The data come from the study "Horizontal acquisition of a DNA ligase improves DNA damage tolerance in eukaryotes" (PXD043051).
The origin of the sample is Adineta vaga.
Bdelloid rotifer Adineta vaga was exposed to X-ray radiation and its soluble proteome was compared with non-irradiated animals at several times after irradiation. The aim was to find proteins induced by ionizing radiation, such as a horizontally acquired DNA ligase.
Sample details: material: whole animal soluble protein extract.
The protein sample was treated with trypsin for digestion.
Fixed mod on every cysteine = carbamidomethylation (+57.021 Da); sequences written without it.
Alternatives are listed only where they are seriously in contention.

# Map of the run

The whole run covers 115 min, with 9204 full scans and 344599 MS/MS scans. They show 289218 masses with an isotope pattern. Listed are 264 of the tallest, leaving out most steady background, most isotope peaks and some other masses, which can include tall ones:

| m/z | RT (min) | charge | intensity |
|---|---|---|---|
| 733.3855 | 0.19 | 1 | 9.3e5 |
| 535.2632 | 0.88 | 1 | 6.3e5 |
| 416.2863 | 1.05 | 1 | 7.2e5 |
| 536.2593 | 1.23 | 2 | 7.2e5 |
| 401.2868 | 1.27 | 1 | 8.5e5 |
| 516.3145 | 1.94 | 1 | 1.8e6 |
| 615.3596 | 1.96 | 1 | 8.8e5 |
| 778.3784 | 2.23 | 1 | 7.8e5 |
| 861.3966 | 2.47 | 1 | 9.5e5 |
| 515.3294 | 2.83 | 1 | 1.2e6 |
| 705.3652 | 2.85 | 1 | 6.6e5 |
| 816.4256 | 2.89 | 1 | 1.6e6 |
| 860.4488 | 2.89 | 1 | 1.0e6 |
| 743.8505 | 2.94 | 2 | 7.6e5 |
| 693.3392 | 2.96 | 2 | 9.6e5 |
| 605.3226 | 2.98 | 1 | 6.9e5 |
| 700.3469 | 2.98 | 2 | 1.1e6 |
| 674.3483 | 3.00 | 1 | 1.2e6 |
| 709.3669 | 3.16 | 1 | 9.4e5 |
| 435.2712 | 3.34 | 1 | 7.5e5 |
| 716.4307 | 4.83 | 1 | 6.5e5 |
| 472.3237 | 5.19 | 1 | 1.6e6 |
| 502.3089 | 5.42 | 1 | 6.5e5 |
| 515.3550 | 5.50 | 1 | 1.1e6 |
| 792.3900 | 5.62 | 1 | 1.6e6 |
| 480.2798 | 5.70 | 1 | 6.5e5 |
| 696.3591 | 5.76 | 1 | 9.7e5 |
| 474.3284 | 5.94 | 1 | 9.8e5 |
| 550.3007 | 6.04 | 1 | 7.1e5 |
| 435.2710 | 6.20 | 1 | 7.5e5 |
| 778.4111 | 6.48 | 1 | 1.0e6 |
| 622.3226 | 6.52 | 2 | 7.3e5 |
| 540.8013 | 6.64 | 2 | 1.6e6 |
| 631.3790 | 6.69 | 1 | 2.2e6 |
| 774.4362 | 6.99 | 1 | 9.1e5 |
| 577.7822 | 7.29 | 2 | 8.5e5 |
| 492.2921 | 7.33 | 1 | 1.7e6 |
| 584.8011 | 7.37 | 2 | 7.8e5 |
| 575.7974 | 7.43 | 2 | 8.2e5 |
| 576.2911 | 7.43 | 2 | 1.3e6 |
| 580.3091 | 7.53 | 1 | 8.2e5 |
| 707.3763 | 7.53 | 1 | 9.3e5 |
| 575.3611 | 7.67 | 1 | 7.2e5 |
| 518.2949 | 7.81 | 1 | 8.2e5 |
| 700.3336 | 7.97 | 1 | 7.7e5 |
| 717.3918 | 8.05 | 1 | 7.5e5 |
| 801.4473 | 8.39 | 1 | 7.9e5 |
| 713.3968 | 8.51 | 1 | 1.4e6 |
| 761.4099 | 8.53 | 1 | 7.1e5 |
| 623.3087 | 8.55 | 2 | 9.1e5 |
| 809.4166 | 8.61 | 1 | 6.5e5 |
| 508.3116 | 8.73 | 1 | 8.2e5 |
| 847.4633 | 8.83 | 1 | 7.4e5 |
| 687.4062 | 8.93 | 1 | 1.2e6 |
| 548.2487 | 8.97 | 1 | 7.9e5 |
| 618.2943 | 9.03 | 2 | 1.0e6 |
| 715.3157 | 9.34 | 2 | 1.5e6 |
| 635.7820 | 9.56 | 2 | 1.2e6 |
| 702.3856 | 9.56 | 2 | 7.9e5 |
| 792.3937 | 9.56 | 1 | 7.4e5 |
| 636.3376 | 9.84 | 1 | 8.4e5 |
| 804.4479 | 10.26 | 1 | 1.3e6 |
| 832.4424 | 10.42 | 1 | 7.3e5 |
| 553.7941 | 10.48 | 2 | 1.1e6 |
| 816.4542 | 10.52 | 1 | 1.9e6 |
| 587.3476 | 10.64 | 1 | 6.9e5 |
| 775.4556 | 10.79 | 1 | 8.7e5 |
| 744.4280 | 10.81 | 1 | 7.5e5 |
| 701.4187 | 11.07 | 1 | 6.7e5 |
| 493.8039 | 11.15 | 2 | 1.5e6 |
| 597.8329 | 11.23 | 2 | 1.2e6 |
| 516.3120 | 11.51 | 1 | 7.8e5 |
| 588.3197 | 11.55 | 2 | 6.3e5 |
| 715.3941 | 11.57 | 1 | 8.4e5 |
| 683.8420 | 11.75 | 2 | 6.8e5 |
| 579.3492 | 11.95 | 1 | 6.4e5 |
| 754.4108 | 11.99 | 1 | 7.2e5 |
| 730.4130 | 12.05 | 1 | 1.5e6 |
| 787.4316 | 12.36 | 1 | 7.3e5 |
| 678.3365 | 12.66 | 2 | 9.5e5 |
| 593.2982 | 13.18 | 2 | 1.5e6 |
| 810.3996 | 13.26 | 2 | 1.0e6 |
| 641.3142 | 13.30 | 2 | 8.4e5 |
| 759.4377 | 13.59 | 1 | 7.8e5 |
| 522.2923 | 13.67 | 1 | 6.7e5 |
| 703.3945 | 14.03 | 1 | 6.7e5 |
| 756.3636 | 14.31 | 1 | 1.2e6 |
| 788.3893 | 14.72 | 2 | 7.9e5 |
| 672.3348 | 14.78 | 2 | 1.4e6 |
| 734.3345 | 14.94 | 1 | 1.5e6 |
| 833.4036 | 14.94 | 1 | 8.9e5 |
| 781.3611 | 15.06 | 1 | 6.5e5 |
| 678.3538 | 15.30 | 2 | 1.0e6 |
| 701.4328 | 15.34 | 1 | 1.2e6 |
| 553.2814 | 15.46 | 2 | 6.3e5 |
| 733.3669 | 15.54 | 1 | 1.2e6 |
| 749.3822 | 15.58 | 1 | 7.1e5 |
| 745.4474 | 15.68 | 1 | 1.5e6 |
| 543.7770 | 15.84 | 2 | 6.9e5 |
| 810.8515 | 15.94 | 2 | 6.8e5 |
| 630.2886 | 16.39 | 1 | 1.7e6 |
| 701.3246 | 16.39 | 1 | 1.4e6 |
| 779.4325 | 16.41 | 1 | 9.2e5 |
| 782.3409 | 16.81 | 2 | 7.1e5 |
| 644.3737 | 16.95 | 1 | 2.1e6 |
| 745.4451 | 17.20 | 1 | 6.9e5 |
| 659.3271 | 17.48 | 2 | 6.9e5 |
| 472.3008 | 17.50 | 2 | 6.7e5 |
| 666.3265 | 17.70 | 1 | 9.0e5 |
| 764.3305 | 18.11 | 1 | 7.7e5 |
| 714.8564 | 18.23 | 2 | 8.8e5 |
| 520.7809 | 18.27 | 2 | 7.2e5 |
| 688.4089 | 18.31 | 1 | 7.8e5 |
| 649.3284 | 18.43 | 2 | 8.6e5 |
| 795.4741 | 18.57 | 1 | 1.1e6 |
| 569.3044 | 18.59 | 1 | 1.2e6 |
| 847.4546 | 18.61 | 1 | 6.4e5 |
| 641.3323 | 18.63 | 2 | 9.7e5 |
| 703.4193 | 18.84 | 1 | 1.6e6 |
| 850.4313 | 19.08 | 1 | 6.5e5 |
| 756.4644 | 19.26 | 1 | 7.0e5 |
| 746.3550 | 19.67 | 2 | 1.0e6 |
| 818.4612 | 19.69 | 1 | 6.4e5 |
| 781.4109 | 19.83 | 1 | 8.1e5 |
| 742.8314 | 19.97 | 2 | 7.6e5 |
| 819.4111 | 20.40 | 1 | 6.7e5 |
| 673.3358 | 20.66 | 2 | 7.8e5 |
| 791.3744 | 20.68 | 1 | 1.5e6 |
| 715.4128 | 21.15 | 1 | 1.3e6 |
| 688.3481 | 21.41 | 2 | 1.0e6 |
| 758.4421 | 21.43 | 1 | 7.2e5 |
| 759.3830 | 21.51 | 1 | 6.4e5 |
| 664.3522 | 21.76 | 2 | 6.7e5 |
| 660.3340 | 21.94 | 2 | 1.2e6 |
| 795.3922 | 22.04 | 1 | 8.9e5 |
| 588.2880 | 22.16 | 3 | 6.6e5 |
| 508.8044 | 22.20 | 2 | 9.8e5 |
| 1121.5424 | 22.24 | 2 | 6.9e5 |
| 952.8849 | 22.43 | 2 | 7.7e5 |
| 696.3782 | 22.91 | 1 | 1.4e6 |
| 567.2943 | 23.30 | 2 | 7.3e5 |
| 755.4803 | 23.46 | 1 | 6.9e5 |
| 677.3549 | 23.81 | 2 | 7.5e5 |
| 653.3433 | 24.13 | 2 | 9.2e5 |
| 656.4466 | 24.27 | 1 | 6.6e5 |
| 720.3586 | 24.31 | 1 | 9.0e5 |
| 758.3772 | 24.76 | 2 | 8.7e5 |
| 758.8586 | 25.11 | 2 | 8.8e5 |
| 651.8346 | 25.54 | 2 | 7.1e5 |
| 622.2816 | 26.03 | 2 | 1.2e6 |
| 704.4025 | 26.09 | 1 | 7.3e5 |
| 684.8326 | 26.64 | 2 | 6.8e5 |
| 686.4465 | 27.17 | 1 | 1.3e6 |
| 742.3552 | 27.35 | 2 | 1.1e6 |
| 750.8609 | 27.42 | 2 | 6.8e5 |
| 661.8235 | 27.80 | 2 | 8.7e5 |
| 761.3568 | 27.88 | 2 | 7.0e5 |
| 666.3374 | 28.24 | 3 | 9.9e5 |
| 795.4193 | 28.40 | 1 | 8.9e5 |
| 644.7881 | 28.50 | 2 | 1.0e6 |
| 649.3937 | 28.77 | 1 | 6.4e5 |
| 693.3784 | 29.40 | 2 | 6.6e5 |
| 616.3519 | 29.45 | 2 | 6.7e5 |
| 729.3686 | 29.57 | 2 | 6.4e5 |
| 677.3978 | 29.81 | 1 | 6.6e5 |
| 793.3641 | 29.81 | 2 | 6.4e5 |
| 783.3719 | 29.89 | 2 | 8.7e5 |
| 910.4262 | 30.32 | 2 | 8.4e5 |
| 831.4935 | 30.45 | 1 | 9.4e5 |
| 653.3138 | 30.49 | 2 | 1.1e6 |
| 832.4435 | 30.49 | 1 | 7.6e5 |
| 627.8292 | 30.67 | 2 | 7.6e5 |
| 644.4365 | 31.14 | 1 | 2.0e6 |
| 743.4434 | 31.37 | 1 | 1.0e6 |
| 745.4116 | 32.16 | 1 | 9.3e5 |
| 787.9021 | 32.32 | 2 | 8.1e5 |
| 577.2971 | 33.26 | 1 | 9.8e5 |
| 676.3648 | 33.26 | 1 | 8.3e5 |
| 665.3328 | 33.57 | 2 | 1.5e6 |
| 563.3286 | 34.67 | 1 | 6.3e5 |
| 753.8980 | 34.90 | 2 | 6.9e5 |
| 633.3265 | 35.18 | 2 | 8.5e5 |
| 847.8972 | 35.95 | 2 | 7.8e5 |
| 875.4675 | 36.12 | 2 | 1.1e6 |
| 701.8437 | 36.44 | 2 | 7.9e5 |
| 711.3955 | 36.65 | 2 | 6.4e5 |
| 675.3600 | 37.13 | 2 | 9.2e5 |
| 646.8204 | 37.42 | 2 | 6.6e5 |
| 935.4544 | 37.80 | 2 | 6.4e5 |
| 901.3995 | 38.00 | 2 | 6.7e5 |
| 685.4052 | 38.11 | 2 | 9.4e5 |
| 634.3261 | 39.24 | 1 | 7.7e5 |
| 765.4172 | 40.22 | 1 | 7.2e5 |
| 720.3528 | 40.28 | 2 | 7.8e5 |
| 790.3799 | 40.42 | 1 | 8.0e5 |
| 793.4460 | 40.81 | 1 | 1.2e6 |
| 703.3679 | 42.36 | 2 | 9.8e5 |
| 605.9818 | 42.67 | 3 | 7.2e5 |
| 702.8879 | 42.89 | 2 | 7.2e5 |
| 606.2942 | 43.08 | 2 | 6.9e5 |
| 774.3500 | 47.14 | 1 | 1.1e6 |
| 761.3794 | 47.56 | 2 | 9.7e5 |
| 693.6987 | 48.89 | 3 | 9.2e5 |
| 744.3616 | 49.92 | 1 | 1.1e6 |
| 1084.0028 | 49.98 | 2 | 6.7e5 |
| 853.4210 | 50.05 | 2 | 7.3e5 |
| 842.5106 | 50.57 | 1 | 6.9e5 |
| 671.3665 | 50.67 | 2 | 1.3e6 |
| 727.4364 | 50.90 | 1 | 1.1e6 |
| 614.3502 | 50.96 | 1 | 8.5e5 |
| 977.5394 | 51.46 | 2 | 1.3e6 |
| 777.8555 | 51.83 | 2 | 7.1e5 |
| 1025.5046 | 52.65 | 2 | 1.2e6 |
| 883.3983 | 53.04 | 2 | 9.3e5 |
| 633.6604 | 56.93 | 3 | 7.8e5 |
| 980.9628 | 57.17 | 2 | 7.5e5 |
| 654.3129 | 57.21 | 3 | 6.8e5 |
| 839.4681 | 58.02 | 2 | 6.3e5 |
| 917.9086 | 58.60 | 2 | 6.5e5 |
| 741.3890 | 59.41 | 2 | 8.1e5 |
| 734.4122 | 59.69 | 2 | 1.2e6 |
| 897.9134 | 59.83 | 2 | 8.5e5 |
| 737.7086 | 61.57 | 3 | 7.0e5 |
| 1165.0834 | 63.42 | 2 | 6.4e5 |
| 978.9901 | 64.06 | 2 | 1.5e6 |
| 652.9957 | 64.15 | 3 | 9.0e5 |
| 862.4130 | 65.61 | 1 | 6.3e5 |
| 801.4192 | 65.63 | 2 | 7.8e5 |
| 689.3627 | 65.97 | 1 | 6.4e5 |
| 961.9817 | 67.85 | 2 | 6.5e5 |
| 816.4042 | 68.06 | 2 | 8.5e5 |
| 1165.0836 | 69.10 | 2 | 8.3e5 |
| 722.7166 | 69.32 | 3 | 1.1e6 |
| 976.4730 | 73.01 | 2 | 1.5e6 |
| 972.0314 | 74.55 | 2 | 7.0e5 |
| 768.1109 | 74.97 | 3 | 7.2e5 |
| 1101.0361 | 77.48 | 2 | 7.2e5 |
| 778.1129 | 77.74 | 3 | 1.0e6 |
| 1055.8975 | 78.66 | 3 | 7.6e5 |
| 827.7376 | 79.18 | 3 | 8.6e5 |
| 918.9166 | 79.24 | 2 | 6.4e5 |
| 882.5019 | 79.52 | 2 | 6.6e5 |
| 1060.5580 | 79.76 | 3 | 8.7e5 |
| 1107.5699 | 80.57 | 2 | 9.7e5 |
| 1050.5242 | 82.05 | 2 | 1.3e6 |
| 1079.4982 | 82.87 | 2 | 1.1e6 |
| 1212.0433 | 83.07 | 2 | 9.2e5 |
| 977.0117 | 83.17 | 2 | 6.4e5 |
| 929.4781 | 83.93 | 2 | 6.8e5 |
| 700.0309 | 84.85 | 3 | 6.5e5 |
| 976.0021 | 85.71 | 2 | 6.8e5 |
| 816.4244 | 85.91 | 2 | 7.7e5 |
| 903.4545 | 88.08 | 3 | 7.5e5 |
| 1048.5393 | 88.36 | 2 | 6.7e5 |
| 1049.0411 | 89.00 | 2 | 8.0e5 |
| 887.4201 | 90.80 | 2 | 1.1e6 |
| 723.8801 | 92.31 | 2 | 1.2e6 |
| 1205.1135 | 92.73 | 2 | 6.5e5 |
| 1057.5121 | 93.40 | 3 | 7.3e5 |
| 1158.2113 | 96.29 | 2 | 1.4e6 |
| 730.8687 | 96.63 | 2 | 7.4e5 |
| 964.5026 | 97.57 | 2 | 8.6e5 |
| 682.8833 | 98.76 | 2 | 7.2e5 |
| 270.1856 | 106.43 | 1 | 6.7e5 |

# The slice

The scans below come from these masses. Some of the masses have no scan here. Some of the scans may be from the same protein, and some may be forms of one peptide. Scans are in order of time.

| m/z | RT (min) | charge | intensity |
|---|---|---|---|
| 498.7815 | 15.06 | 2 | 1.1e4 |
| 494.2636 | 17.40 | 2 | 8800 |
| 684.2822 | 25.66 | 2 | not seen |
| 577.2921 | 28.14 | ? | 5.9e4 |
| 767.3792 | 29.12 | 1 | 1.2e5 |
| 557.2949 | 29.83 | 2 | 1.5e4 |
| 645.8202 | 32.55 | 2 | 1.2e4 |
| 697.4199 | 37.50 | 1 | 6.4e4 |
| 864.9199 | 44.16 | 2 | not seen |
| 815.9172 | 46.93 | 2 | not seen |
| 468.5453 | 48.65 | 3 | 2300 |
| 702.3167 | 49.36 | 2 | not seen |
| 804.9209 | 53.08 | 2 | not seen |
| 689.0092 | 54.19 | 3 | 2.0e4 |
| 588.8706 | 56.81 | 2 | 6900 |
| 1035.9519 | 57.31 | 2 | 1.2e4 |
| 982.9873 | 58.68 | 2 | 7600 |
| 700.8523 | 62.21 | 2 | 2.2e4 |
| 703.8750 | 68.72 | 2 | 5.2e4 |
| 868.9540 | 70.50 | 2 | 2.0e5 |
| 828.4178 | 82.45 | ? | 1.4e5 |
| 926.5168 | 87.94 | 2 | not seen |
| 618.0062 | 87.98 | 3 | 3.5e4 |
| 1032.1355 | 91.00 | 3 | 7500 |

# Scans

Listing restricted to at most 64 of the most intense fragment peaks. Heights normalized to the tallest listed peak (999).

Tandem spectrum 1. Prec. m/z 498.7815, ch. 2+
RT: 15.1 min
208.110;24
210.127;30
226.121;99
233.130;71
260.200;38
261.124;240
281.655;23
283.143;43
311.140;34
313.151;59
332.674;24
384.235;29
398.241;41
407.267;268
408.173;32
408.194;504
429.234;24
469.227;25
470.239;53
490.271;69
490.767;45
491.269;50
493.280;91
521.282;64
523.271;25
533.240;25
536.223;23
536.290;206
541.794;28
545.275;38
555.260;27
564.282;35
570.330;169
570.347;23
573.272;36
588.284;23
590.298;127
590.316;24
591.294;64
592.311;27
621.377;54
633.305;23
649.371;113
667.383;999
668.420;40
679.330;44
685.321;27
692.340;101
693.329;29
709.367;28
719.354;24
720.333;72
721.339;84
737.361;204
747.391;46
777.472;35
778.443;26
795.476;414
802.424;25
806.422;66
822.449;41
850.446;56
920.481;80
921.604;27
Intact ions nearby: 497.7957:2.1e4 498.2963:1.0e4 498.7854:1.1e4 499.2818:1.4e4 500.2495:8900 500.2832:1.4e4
Matches: {"SNKPYFIK": 0.95}
Peaks accounted for:
667.383 y5+
408.194 internal PYF
795.476 y6+
407.267 y3+
261.124 internal PY
536.290 internal KPYF
737.361 b6+
570.330 y4+
590.298 b5+
720.333 b6-NH3+
233.130 internal PY-CO
490.271 prec-NH3++
313.151 b3-NH3+
850.446 b7+
283.143 internal YF-CO
822.449 a7+
398.241 y6++
260.200 y2+
573.272 b5-NH3+
311.140 internal YF
709.367 a6+
778.443 y6-NH3+
719.354 b6-H2O+

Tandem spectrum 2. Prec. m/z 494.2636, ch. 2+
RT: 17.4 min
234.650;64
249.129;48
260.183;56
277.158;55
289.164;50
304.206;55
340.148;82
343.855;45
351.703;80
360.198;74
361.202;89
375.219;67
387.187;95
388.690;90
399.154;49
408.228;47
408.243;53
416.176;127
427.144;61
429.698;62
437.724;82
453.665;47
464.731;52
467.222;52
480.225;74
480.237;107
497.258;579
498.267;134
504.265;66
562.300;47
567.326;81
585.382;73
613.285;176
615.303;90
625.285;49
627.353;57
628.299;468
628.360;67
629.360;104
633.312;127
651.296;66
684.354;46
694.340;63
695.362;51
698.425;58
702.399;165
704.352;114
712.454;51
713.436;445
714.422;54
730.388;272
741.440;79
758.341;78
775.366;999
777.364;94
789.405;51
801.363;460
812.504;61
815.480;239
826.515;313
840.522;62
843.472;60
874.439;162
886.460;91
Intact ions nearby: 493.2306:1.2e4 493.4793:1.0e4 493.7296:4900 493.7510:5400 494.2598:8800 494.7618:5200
Matches: {"IVFMHANR": 0.95}
Peaks accounted for:
775.366 y6+
497.258 y4+
628.299 y5+
874.439 y7+
416.176 internal FMH
480.237 y4-NH3+
437.724 y7++
758.341 y6-NH3+
360.198 y3+
289.164 y2+
249.129 y4++

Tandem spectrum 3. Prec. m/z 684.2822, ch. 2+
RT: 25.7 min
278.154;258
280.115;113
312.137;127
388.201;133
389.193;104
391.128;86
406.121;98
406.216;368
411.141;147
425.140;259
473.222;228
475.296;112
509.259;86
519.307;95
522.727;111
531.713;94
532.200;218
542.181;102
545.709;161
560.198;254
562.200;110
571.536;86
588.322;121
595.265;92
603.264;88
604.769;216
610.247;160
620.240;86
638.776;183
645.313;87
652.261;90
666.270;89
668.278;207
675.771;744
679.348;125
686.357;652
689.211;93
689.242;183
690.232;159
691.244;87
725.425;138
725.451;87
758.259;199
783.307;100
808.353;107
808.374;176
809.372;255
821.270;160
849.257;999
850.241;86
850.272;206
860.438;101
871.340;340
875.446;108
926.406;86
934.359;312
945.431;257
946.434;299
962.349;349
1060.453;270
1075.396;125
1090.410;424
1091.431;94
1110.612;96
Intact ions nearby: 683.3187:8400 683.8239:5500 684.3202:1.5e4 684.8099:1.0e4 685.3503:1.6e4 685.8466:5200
Matches: {"CFDHECIQMK": 0.99}
Peaks accounted for:
849.257 b6+
675.771 prec-NH3++
1090.410 b8+
406.216 y3+
962.349 b7+
934.359 a7+
946.434 y7+ M+1
1060.453 y8+
425.140 b6++
278.154 y2+
945.431 y7+
560.198 b4+
473.222 y7++
532.200 a4+
689.242 b5+
808.374 y6+
545.709 b8++
821.270 a6+
388.201 y3-H2O+
280.115 a2+
389.193 y3-NH3+
542.181 b4-H2O+
595.265 y9-H2O++

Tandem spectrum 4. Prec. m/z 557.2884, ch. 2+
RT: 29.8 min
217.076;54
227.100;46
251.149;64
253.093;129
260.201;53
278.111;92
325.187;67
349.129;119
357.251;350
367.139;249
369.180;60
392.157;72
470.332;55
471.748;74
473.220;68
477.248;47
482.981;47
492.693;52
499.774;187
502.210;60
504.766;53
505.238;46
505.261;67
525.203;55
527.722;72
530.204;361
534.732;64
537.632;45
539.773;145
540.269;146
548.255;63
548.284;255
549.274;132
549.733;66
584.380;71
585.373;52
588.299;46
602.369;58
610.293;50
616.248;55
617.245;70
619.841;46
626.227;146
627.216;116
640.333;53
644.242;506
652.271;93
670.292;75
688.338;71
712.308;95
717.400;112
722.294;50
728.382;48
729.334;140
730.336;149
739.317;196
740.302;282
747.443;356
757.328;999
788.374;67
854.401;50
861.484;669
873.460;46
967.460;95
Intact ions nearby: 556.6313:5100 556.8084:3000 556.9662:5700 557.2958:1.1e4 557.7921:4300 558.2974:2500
Matches: {"DHNYNLPIK": 0.99}
Peaks accounted for:
757.328 b6+
861.484 y7+
644.242 b5+
530.204 b4+
747.443 y6+
357.251 y3+
740.302 b6-NH3+
548.284 prec-H2O++
367.139 b3+
739.317 b6-H2O+
499.774 y8++
626.227 b5-H2O+
729.334 a6+
253.093 b2+
349.129 b3-H2O+
627.216 b5-NH3+
967.460 b8+
392.157 internal NYN
584.380 y5+
325.187 internal NLP
470.332 y4+
616.248 a5+
260.201 y2+

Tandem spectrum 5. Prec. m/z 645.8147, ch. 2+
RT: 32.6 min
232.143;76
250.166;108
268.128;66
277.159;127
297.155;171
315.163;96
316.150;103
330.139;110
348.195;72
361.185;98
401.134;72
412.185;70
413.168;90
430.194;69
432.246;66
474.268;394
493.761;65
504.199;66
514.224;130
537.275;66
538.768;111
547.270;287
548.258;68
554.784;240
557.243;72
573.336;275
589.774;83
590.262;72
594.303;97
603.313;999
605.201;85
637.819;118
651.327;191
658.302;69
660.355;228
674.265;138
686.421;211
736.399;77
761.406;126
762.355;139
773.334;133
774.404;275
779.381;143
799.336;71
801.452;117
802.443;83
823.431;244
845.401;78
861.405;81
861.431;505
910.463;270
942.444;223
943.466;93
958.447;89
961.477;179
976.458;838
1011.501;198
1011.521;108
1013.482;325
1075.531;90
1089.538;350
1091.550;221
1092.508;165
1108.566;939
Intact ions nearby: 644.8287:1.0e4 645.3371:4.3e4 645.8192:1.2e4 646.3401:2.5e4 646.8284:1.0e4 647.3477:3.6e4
Matches: {"SGANCDLVLEGR": 0.98}
Peaks accounted for:
474.268 y4+
573.336 y5+
686.421 y6+
961.477 y8+
801.452 y7+
330.139 b4+
361.185 y3+
943.466 y8-H2O+
1075.531 y9+
605.201 b6+
232.143 y2+
799.336 b8-H2O+

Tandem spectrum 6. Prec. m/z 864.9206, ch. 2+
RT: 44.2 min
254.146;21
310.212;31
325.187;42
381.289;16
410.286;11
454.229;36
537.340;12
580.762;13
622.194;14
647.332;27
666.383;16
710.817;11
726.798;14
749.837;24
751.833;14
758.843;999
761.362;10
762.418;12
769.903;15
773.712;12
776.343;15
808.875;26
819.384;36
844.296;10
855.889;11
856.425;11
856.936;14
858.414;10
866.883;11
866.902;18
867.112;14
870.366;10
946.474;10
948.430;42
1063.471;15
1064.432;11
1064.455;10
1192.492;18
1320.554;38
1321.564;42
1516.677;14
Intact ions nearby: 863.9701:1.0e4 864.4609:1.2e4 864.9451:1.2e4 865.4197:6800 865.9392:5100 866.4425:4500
Matches: {"LVPVGAEDEGDQ(+0.98)ETLR": 0.95}
Peaks accounted for:
758.843 y14++
1321.564 y12+ M+1
325.187 internal PVGA
948.430 y8+
1320.554 y12+
454.229 internal PVGAE
819.384 y7+
310.212 b3+
647.332 y5+
749.837 y14-H2O++
1192.492 y10+
666.383 b7+
1516.677 y14+
537.340 b6+

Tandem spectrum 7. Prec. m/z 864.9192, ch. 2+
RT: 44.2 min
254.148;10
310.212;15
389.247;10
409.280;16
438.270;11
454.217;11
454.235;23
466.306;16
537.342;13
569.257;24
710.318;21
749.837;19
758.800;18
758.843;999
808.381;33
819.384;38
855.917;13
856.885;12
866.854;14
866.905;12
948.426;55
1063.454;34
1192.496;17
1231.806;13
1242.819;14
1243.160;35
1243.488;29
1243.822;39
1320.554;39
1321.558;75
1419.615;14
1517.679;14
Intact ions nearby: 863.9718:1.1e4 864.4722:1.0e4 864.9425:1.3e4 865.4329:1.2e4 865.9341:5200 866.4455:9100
The same precursor as scan 6 and at about the same time. The peaks in common include scan 6's b3+, b6+, y7+, y8+, y10+, y12+ and y14++.
Matches: {"LVPVGAEDEGDQ(+0.98)ETLR": 0.90}
Peaks accounted for:
758.843 y14++
948.426 y8+
1320.554 y12+
819.384 y7+
1063.454 y9+
808.381 y15++
569.257 internal PVGAED
710.318 y13++
749.837 y14-H2O++
1192.496 y10+
409.280 b4+
466.306 b5+
310.212 b3+
1419.615 y13+
537.342 b6+
855.917 prec-H2O++
254.148 internal PVG
389.247 y3+

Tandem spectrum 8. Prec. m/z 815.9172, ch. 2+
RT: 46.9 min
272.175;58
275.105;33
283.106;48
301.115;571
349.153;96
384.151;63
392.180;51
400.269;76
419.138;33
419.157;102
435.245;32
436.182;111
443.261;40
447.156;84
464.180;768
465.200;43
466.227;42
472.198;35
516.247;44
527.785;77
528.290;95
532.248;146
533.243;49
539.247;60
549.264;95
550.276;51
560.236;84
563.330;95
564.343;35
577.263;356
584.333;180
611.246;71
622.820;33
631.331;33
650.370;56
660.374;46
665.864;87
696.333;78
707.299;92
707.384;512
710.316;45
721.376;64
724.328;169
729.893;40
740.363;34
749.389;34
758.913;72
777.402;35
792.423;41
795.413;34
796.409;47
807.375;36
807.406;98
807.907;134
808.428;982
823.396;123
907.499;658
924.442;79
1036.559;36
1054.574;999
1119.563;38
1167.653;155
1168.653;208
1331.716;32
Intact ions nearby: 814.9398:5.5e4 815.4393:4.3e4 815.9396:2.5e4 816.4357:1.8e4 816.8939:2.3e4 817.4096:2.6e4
Matches: {"DGQYIFVTGSYKPR": 0.99}
Peaks accounted for:
1054.574 y9+
808.428 y7+
464.180 b4+
907.499 y8+
301.115 b3+
707.384 y6+
577.263 b5+
1168.653 y10+ M+1
584.333 y10++
724.328 b6+
1167.653 y10+
807.907 prec-NH3++ M+1
823.396 b7+
436.182 a4+
807.406 prec-NH3++
349.153 internal GQY
528.290 y9++ M+1
549.264 a5+
563.330 y4+
707.299 b6-NH3+
665.864 y11++
560.236 b5-NH3+
447.156 b4-NH3+
924.442 b8+
696.333 a6+
527.785 y9++
400.269 y3+
721.376 y12-NH3++
272.175 y2+
650.370 y5+
283.106 b3-H2O+
729.893 y12++
1036.559 y9-H2O+
749.389 y13-H2O++

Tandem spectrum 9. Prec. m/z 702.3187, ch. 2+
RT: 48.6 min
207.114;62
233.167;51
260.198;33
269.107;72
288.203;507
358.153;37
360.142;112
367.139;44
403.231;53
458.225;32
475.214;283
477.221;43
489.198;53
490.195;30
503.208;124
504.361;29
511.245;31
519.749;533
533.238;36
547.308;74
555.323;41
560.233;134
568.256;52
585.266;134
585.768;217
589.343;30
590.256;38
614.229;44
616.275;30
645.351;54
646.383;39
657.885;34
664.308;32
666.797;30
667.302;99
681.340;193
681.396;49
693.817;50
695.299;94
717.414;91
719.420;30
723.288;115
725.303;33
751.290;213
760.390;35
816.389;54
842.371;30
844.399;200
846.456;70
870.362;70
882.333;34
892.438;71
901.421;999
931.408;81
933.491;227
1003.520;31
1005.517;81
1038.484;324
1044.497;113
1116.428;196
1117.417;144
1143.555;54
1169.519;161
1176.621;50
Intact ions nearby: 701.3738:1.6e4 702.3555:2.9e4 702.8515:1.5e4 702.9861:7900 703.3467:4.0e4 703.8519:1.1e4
Matches: {"AYMHGYFMDIR": 0.99}
Peaks accounted for:
901.421 y7+
519.749 y8++
288.203 y2+
1038.484 y8+
475.214 a4+
844.399 y6+
1116.428 b9+
681.340 y5+
1169.519 y9+
560.233 b5+
585.266 y9++
503.208 b4+
723.288 b6+
695.299 a6+
269.107 internal MH
870.362 b7+
207.114 a2+
403.231 y3+
358.153 internal HGY
664.308 y5-NH3+
842.371 a7+
666.797 y10++

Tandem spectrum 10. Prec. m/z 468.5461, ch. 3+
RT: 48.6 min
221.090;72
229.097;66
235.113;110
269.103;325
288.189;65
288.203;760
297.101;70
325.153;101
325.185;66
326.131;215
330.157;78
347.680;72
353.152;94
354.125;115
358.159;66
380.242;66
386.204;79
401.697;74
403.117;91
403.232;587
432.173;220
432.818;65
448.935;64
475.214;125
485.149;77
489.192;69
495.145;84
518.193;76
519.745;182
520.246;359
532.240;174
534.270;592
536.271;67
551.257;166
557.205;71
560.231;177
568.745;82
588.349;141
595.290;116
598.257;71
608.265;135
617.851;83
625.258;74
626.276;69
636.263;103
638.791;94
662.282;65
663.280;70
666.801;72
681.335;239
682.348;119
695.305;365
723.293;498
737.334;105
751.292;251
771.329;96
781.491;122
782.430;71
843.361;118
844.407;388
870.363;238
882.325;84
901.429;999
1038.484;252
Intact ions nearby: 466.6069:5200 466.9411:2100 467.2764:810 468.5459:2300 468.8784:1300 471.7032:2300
Same neutral mass as scan 9, in a different charge state and at about the same time. Shared peaks include that scan's y2+, y3+, y5+, y6+, y7+, y8+, y8++ and y10++.
Matches: {"AYMHGYFMDIR": 0.99}
Peaks accounted for:
901.429 y7+
288.203 y2+
534.270 y4+
403.232 y3+
723.293 b6+
844.407 y6+
1038.484 y8+
681.335 y5+
870.363 b7+
432.173 internal YMH
326.131 internal MHG
519.745 y8++
560.231 b5+
386.204 y3-NH3+
666.801 y10++
557.205 internal YFMD
489.192 internal YMHG

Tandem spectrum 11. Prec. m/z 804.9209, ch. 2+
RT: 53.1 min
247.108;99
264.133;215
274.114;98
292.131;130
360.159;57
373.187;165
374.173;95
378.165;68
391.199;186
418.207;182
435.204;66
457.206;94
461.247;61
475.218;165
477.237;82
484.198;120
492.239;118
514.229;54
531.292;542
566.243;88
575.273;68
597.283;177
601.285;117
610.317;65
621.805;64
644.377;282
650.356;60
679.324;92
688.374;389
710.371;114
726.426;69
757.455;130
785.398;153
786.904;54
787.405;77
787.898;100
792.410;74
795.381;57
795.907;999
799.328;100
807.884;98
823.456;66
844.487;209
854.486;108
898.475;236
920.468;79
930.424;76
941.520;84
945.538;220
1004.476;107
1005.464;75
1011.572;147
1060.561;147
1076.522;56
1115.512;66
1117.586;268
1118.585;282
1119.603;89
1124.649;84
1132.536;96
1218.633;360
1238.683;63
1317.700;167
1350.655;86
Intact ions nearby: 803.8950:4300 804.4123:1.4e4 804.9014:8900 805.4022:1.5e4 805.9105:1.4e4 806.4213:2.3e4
Matches: {"QYVTGDTSLILNER": 0.99}
Peaks accounted for:
795.907 prec-H2O++
531.292 y4+
1218.633 y11+
1118.585 y10+ M+1
644.377 y5+
1117.586 y10+
945.538 y8+
264.133 a2+
844.487 y7+
391.199 b3+
418.207 y3+
1317.700 y12+
373.187 b3-H2O+
475.218 b4-NH3+
1060.561 y9+
292.131 b2+
757.455 y6+
492.239 b4+
274.114 b2-H2O+
374.173 b3-NH3+
650.356 y12-H2O++

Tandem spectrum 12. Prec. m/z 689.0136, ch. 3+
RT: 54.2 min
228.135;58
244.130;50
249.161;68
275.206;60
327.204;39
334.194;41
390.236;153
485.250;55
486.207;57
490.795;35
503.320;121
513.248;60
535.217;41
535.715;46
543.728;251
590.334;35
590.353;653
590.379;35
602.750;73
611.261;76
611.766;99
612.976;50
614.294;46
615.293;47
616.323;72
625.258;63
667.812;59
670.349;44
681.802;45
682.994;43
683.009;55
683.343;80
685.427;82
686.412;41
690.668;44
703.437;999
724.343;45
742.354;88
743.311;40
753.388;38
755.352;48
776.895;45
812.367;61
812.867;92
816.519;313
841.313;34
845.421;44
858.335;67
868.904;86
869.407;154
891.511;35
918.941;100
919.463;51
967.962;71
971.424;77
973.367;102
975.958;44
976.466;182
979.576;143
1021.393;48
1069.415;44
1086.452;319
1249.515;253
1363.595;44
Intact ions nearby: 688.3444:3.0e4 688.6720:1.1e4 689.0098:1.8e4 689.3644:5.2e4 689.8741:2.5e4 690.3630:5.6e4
Matches: {"IDFHTQNDDYILSIDKK": 0.99}
Peaks accounted for:
703.437 y6+
590.353 y5+
1086.452 b9+
816.519 y7+
1249.515 b10+
543.728 b9++
976.466 y16++
390.236 y3+
979.576 y8+
503.320 y4+
742.354 b6+
685.427 y6-H2O+
683.343 prec-NH3+++
971.424 b8+
967.962 y16-NH3++
625.258 b10++
513.248 b4+
275.206 y2+
486.207 b8++
485.250 a4+
683.009 prec-H2O+++
612.976 y15+++
244.130 internal DK
614.294 b5+
535.715 b9-NH3++ M+1
776.895 y13++
724.343 b6-H2O+
681.802 b11++
1069.415 b9-NH3+
845.421 y14++
535.217 b9-NH3++
686.412 y6-NH3+

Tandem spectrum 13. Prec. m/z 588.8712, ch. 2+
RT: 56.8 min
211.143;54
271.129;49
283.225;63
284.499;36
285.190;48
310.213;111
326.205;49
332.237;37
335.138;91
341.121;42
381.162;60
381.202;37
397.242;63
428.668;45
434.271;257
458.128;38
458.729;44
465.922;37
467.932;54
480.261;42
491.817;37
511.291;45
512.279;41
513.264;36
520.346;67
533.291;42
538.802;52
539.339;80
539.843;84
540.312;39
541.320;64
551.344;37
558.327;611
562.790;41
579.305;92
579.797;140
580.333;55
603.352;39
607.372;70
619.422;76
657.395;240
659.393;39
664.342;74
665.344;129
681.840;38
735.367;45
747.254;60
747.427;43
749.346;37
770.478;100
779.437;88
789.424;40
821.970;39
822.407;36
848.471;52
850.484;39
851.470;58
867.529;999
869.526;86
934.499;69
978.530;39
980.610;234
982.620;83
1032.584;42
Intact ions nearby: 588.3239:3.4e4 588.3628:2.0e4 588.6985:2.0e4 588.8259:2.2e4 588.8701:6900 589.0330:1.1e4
Matches: {"VPLPIVPTVNK": 0.99}
Peaks accounted for:
867.529 y8+
558.327 y5+
434.271 y8++
657.395 y6+
980.610 y9+
310.213 b3+
770.478 y7+
539.843 y10++ M+1
539.339 y10++
619.422 b6+
520.346 b5+
211.143 internal PL
540.312 y5-H2O+

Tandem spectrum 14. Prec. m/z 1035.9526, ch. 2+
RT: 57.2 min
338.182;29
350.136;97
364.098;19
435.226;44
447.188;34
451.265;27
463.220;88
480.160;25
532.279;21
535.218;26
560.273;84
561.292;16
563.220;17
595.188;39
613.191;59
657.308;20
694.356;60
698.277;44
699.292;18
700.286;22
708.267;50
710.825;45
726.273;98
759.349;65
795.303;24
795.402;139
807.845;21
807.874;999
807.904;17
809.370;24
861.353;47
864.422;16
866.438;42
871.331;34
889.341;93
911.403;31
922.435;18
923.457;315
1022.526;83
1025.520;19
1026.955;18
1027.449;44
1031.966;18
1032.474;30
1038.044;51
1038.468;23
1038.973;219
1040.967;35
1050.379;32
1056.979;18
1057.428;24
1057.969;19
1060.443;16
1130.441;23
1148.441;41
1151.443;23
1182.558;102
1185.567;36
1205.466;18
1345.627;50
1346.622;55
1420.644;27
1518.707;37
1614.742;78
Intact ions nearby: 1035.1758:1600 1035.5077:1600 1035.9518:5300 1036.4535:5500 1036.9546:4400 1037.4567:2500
Matches: {"YSSCDLYCVGATNEIYR": 0.99}
Peaks accounted for:
923.457 y8+
795.402 y6+
1182.558 y10+
726.273 b6+
889.341 b7+
1022.526 y9+
694.356 y5+
613.191 b5+
1346.622 y11+ M+1
708.267 b6-H2O+
1345.627 y11+
1027.449 prec-NH3++
866.438 y7+
1148.441 b9+
595.188 b5-H2O+
871.331 b7-H2O+
338.182 y2+
451.265 y3+
480.160 b4-H2O+
1130.441 b9-H2O+
1205.466 b10+
1026.955 prec-H2O++

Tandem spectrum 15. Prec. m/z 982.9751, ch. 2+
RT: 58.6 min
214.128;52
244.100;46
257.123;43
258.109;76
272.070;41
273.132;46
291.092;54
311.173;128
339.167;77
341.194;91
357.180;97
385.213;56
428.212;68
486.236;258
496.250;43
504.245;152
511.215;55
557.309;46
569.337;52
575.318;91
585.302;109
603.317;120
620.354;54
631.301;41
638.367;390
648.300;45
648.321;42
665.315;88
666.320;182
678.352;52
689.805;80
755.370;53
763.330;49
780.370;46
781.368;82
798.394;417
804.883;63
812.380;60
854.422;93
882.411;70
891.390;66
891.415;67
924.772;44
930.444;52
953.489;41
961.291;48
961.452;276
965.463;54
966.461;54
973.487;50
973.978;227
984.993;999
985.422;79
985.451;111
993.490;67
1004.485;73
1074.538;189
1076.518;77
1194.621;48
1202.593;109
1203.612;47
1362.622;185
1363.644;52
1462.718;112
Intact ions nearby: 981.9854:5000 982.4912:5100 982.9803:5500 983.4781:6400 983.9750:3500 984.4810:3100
Matches: {"EQVFVCQLYCP(+15.99)LAGHK": 0.70}
Peaks accounted for:
798.394 y7+
638.367 y6+
961.452 y8+
486.236 b4-H2O+
973.978 prec-H2O++
1074.538 y9+
1362.622 y11+
504.245 b4+
603.317 b5+
1202.593 y10+
585.302 b5-H2O+
357.180 b3+
854.422 y14++
575.318 a5+
341.194 y3+
781.368 y7-NH3+
339.167 b3-H2O+
258.109 b2+
1004.485 b8+
891.415 b7+
804.883 y13++
763.330 b6+

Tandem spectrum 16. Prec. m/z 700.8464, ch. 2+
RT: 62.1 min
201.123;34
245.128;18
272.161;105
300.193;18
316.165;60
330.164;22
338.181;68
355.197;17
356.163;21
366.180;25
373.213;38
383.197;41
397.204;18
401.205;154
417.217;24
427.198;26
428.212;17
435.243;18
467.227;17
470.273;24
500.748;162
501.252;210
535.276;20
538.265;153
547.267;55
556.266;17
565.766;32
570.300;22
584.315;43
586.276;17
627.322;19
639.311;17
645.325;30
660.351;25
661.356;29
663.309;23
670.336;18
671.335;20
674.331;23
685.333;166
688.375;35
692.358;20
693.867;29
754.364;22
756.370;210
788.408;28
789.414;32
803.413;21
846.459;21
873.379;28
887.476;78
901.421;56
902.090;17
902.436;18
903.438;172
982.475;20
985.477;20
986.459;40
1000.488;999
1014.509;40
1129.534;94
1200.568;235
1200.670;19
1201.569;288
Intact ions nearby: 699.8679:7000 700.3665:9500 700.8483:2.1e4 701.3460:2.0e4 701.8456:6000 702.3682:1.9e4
Matches: {"TVAEPFAFAEYR": 0.99}
Peaks accounted for:
1000.488 y8+
1201.569 y10+ M+1
1200.568 y10+
756.370 y6+
903.438 y7+
685.333 y5+
500.748 y8++
401.205 b4+
538.265 y4+
272.161 b3+
1129.534 y9+
338.181 y2+
316.165 internal PFA
383.197 b4-H2O+
201.123 b2+
645.325 b6+
366.180 internal FAF
982.475 y8-H2O+
627.322 b6-H2O+
245.128 internal PF
556.266 y9-H2O++
467.227 y3+

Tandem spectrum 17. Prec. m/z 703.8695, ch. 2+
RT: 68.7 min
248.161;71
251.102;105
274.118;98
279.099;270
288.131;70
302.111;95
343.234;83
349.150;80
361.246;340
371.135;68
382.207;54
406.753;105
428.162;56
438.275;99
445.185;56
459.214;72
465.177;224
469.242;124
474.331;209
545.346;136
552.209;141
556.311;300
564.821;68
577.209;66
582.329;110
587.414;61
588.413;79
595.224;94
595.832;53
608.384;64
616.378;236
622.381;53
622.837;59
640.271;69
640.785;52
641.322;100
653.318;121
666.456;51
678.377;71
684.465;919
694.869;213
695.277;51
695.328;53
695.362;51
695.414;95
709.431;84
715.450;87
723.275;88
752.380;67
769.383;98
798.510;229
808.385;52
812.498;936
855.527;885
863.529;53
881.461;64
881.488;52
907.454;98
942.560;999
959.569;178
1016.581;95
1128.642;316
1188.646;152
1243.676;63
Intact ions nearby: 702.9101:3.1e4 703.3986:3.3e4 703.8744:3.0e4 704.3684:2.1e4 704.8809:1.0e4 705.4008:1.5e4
Matches: {"YDWSGNPLILTK": 0.99}
Peaks accounted for:
942.560 y9+
684.465 y6+
855.527 y8+
361.246 y3+
1128.642 y10+
556.311 y10-NH3++
279.099 b2+
798.510 y7+
465.177 b3+
694.869 prec-H2O++
474.331 y4+
552.209 b4+
251.102 a2+
438.275 internal NPLI
274.118 internal WS
302.111 internal DW
723.275 b6+
343.234 y3-H2O+
248.161 y2+
564.821 y10++
1243.676 y11+
587.414 y5+
445.185 internal WSGN
382.207 internal GNPL
695.277 a6+
666.456 y6-H2O+
695.362 prec-NH3++

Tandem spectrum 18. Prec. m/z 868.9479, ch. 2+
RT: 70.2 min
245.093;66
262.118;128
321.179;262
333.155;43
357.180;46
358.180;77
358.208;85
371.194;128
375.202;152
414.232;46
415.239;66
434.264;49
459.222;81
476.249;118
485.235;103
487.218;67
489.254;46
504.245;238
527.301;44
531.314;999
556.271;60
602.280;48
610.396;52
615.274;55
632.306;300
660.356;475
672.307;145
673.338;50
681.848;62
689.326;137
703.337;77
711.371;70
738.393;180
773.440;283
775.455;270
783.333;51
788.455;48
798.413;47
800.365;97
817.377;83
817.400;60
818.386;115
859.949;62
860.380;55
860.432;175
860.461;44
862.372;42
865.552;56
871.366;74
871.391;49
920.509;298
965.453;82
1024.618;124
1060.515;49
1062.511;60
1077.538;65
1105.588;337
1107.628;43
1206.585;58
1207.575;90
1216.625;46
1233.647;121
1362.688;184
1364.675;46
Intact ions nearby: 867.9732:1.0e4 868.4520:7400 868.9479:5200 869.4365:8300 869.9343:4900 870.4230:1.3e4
Matches: {"FNLEQGQFLEPISSK": 0.99}
Peaks accounted for:
531.314 y5+
660.356 y6+
1105.588 y10+
632.306 b5+
920.509 y8+
773.440 y7+
321.179 y3+
504.245 b4+
1362.688 y12+
738.393 y13++
860.432 prec-NH3++
375.202 b3+
689.326 b6+
371.194 internal LEQ
262.118 b2+
1233.647 y11+
476.249 a4+
485.235 internal NLEQ
800.365 b7-NH3+
817.377 b7+
358.180 b3-NH3+
487.218 b4-NH3+
245.093 b2-NH3+
1077.538 b9+
681.848 y12++
859.949 prec-H2O++
1206.585 b10+
615.274 b5-NH3+
673.338 y12-NH3++
1060.515 b9-NH3+
434.264 y4+
357.180 internal NLE
1216.625 y11-NH3+
333.155 internal GQF

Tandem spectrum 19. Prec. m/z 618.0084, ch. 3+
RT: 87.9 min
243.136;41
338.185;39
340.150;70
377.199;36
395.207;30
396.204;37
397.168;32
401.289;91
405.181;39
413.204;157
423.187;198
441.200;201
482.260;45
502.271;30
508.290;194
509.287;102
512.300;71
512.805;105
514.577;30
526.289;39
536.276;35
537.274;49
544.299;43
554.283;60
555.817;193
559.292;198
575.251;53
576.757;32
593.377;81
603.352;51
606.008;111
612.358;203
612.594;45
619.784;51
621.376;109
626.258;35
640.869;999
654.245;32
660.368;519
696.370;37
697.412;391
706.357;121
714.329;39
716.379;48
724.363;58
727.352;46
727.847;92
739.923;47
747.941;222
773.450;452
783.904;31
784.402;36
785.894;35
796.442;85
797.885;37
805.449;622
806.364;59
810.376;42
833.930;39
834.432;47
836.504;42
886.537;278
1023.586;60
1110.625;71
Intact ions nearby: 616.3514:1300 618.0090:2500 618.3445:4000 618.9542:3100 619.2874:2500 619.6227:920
Matches: {"ELDTLGLSHLIGSDLLR": 0.99}
Peaks accounted for:
640.869 y12++
805.449 y15++
660.368 y6+
773.450 y7+
697.412 y13++
886.537 y8+
747.941 y14++
612.358 y11++
441.200 b4-H2O+
555.817 y10++
401.289 y3+
796.442 y15-H2O++
1110.625 y10+
512.300 y9++
340.150 b3-H2O+
554.283 b5-H2O+
1023.586 y9+
603.352 y5+
243.136 b2+
338.185 internal LSH
395.207 internal GLSH

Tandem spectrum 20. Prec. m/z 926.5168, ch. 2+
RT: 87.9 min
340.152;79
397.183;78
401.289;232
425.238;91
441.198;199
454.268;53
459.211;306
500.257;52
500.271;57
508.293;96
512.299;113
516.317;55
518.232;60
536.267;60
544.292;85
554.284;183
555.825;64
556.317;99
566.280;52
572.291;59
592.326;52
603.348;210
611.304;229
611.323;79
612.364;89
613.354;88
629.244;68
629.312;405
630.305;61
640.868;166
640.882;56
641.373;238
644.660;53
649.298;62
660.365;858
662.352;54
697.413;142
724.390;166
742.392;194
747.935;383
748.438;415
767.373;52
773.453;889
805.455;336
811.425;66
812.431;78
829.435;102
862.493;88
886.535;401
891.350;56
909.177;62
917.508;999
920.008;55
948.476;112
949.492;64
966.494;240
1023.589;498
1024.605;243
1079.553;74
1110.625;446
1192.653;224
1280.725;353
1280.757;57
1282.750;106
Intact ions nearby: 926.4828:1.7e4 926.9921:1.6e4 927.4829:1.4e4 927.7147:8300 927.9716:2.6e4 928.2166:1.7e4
Same neutral mass as scan 19, in a different charge state and at about the same time. The peaks in common include scan 19's y9++, y10+, y10++, y11++, y12++, y13++, y14++ and y15++.
Matches: {"ELDTLGLSHLIGSDLLR": 0.99}
Peaks accounted for:
917.508 prec-H2O++
773.453 y7+
660.365 y6+
1023.589 y9+
1110.625 y10+
748.438 y14++ M+1
629.312 b6+
886.535 y8+
747.935 y14++
1280.725 y12+
805.455 y15++
459.211 b4+
966.494 b9+
641.373 y12++ M+1
401.289 y3+
611.304 b6-H2O+
1192.653 b11+
603.348 y5+
441.198 b4-H2O+
742.392 b7+
554.284 b5-H2O+
724.390 b7-H2O+
640.868 y12++
697.413 y13++
512.299 y9++
948.476 b9-H2O+
829.435 b8+
612.364 y11++
340.152 b3-H2O+
1079.553 b10+
811.425 b8-H2O+
555.825 y10++
572.291 b5+
516.317 y4+

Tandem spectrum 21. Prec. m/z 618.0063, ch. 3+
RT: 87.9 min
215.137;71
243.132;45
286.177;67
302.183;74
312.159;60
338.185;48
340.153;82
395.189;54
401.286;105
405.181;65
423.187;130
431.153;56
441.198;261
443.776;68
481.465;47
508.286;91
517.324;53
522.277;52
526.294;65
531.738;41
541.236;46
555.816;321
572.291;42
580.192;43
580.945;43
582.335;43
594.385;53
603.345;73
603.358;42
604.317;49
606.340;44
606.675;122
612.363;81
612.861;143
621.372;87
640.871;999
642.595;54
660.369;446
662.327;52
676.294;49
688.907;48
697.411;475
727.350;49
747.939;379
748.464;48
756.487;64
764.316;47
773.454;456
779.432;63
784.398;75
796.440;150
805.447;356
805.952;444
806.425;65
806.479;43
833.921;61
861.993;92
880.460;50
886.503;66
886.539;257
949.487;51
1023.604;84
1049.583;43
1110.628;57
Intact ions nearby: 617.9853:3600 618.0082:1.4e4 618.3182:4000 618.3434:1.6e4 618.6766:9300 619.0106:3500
Same precursor as scan 19 and at about the same time. Shared peaks include that scan's y9+, y10+, y10++, y11++, y12++, y13++, y14++ and y15++.
Matches: {"ELDTLGLSHLIGSDLLR": 0.90}
Peaks accounted for:
640.871 y12++
697.411 y13++
773.454 y7+
660.369 y6+
805.952 y15++ M+1
747.939 y14++
805.447 y15++
555.816 y10++
441.198 b4-H2O+
886.539 y8+
796.440 y15-H2O++
401.286 y3+
861.993 y16++
1023.604 y9+
340.153 b3-H2O+
612.363 y11++
603.345 y5+
215.137 a2+
443.776 y8++
1110.628 y10+
338.185 internal LSH
688.907 y13-NH3++
243.132 b2+
572.291 b5+
603.358 y11-H2O++

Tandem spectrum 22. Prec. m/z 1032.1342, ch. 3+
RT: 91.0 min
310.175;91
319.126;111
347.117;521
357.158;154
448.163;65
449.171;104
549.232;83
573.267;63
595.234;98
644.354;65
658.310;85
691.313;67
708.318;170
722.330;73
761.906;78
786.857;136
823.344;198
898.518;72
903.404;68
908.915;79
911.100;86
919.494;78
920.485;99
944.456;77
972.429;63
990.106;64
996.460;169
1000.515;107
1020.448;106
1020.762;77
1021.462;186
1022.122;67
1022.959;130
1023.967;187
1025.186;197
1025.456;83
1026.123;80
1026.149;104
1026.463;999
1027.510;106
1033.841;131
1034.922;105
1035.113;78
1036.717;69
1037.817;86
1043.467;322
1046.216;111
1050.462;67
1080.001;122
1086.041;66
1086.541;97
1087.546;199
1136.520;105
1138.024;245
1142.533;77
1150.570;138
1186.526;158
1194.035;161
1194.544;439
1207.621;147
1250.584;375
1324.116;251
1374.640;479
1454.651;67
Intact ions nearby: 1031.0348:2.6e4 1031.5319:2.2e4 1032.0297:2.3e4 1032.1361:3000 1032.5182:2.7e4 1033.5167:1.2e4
Matches: {"WCTFLDNITEELEEKPADTVYDDYK": 0.99}
Peaks accounted for:
1026.463 prec-NH3+++
347.117 b2+
1374.640 y23++
1194.544 y20++ M+1
1250.584 y21++
1324.116 y22++
1138.024 b19-H2O++
823.344 b6+
708.318 b5+
1194.035 y20++
1186.526 y10+
786.857 y13++
1022.959 y17++
319.126 a2+
1136.520 y19++
595.234 b4+
310.175 y2+
1026.123 prec-H2O+++
722.330 y12++
903.404 y7+
1050.462 b8+
1454.651 y24++
448.163 b3+
972.429 y16++

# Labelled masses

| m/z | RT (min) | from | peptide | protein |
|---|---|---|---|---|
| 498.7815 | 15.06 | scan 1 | SNKPYFIK | Nucleolar protein 10 (A0A814ECX5) |
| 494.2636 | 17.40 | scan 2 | IVFMHANR | Nucleolar protein 10 (A0A814ECX5) |
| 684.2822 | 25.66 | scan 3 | CFDHECIQMK | Nucleolar protein 10 (A0A814ECX5) |
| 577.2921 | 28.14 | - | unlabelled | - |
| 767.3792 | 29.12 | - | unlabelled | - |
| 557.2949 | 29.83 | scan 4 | DHNYNLPIK | Nucleolar protein 10 (A0A814ECX5) |
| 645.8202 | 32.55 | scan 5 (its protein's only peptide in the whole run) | SGANCDLVLEGR | DUF1311 domain-containing protein (A0A814BBT0) (rests on one peptide) |
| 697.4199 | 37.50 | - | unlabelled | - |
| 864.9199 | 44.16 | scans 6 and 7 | LVPVGAEDEGDQ(+0.98)ETLR | Nucleolar protein 10 (A0A814ECX5) |
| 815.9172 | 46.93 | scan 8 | DGQYIFVTGSYKPR | Nucleolar protein 10 (A0A814ECX5) |
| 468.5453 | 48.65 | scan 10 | AYMHGYFMDIR | Nucleolar protein 10 (A0A814ECX5) |
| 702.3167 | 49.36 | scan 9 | AYMHGYFMDIR | Nucleolar protein 10 (A0A814ECX5) |
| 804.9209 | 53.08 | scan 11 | QYVTGDTSLILNER | Uncharacterized protein (A0A813V892) |
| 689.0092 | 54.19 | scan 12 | IDFHTQNDDYILSIDKK | Nucleolar protein 10 (A0A814ECX5) |
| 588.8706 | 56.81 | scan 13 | VPLPIVPTVNK | Nucleolar protein 10 (A0A814ECX5) |
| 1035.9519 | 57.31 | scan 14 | YSSCDLYCVGATNEIYR | Nucleolar protein 10 (A0A814ECX5) |
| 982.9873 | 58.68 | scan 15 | EQVFVCQLYCP(+15.99)LAGHK (uncertain) | Uncharacterized protein (A0A813V892), if the peptide is right |
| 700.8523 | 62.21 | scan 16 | TVAEPFAFAEYR | Nucleolar protein 10 (A0A814ECX5) |
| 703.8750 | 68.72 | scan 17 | YDWSGNPLILTK | Uncharacterized protein (A0A813V892) |
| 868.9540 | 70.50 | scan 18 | FNLEQGQFLEPISSK | Nucleolar protein 10 (A0A814ECX5) |
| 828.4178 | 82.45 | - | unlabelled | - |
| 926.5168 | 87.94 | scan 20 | ELDTLGLSHLIGSDLLR | Nucleolar protein 10 (A0A814ECX5) |
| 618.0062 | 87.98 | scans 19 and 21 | ELDTLGLSHLIGSDLLR | Nucleolar protein 10 (A0A814ECX5) |
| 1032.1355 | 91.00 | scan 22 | WCTFLDNITEELEEKPADTVYDDYK | Nucleolar protein 10 (A0A814ECX5) |

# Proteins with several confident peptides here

- Scans 1, 2, 3, 4, 6, 7, 8, 9, 10, 12, 13, 14, 16, 18, 19, 20, 21 and 22: 14 peptides of Nucleolar protein 10 (EDS130_LOCUS13058, A0A814ECX5, Adineta ricciae). These scans cover residues 63-76, 92-101, 110-117, 144-175, 258-274, 276-292, 349-373, 379-406, 413-424, 441-451 and 579-594 of its 661 residues.
- Scans 11 and 17: 2 peptides of Uncharacterized protein (XAT740_LOCUS4561, A0A813V892, Adineta ricciae). These scans cover residues 151-164 and 1151-1162 of its 1241 residues. Scan 15 may belong here too.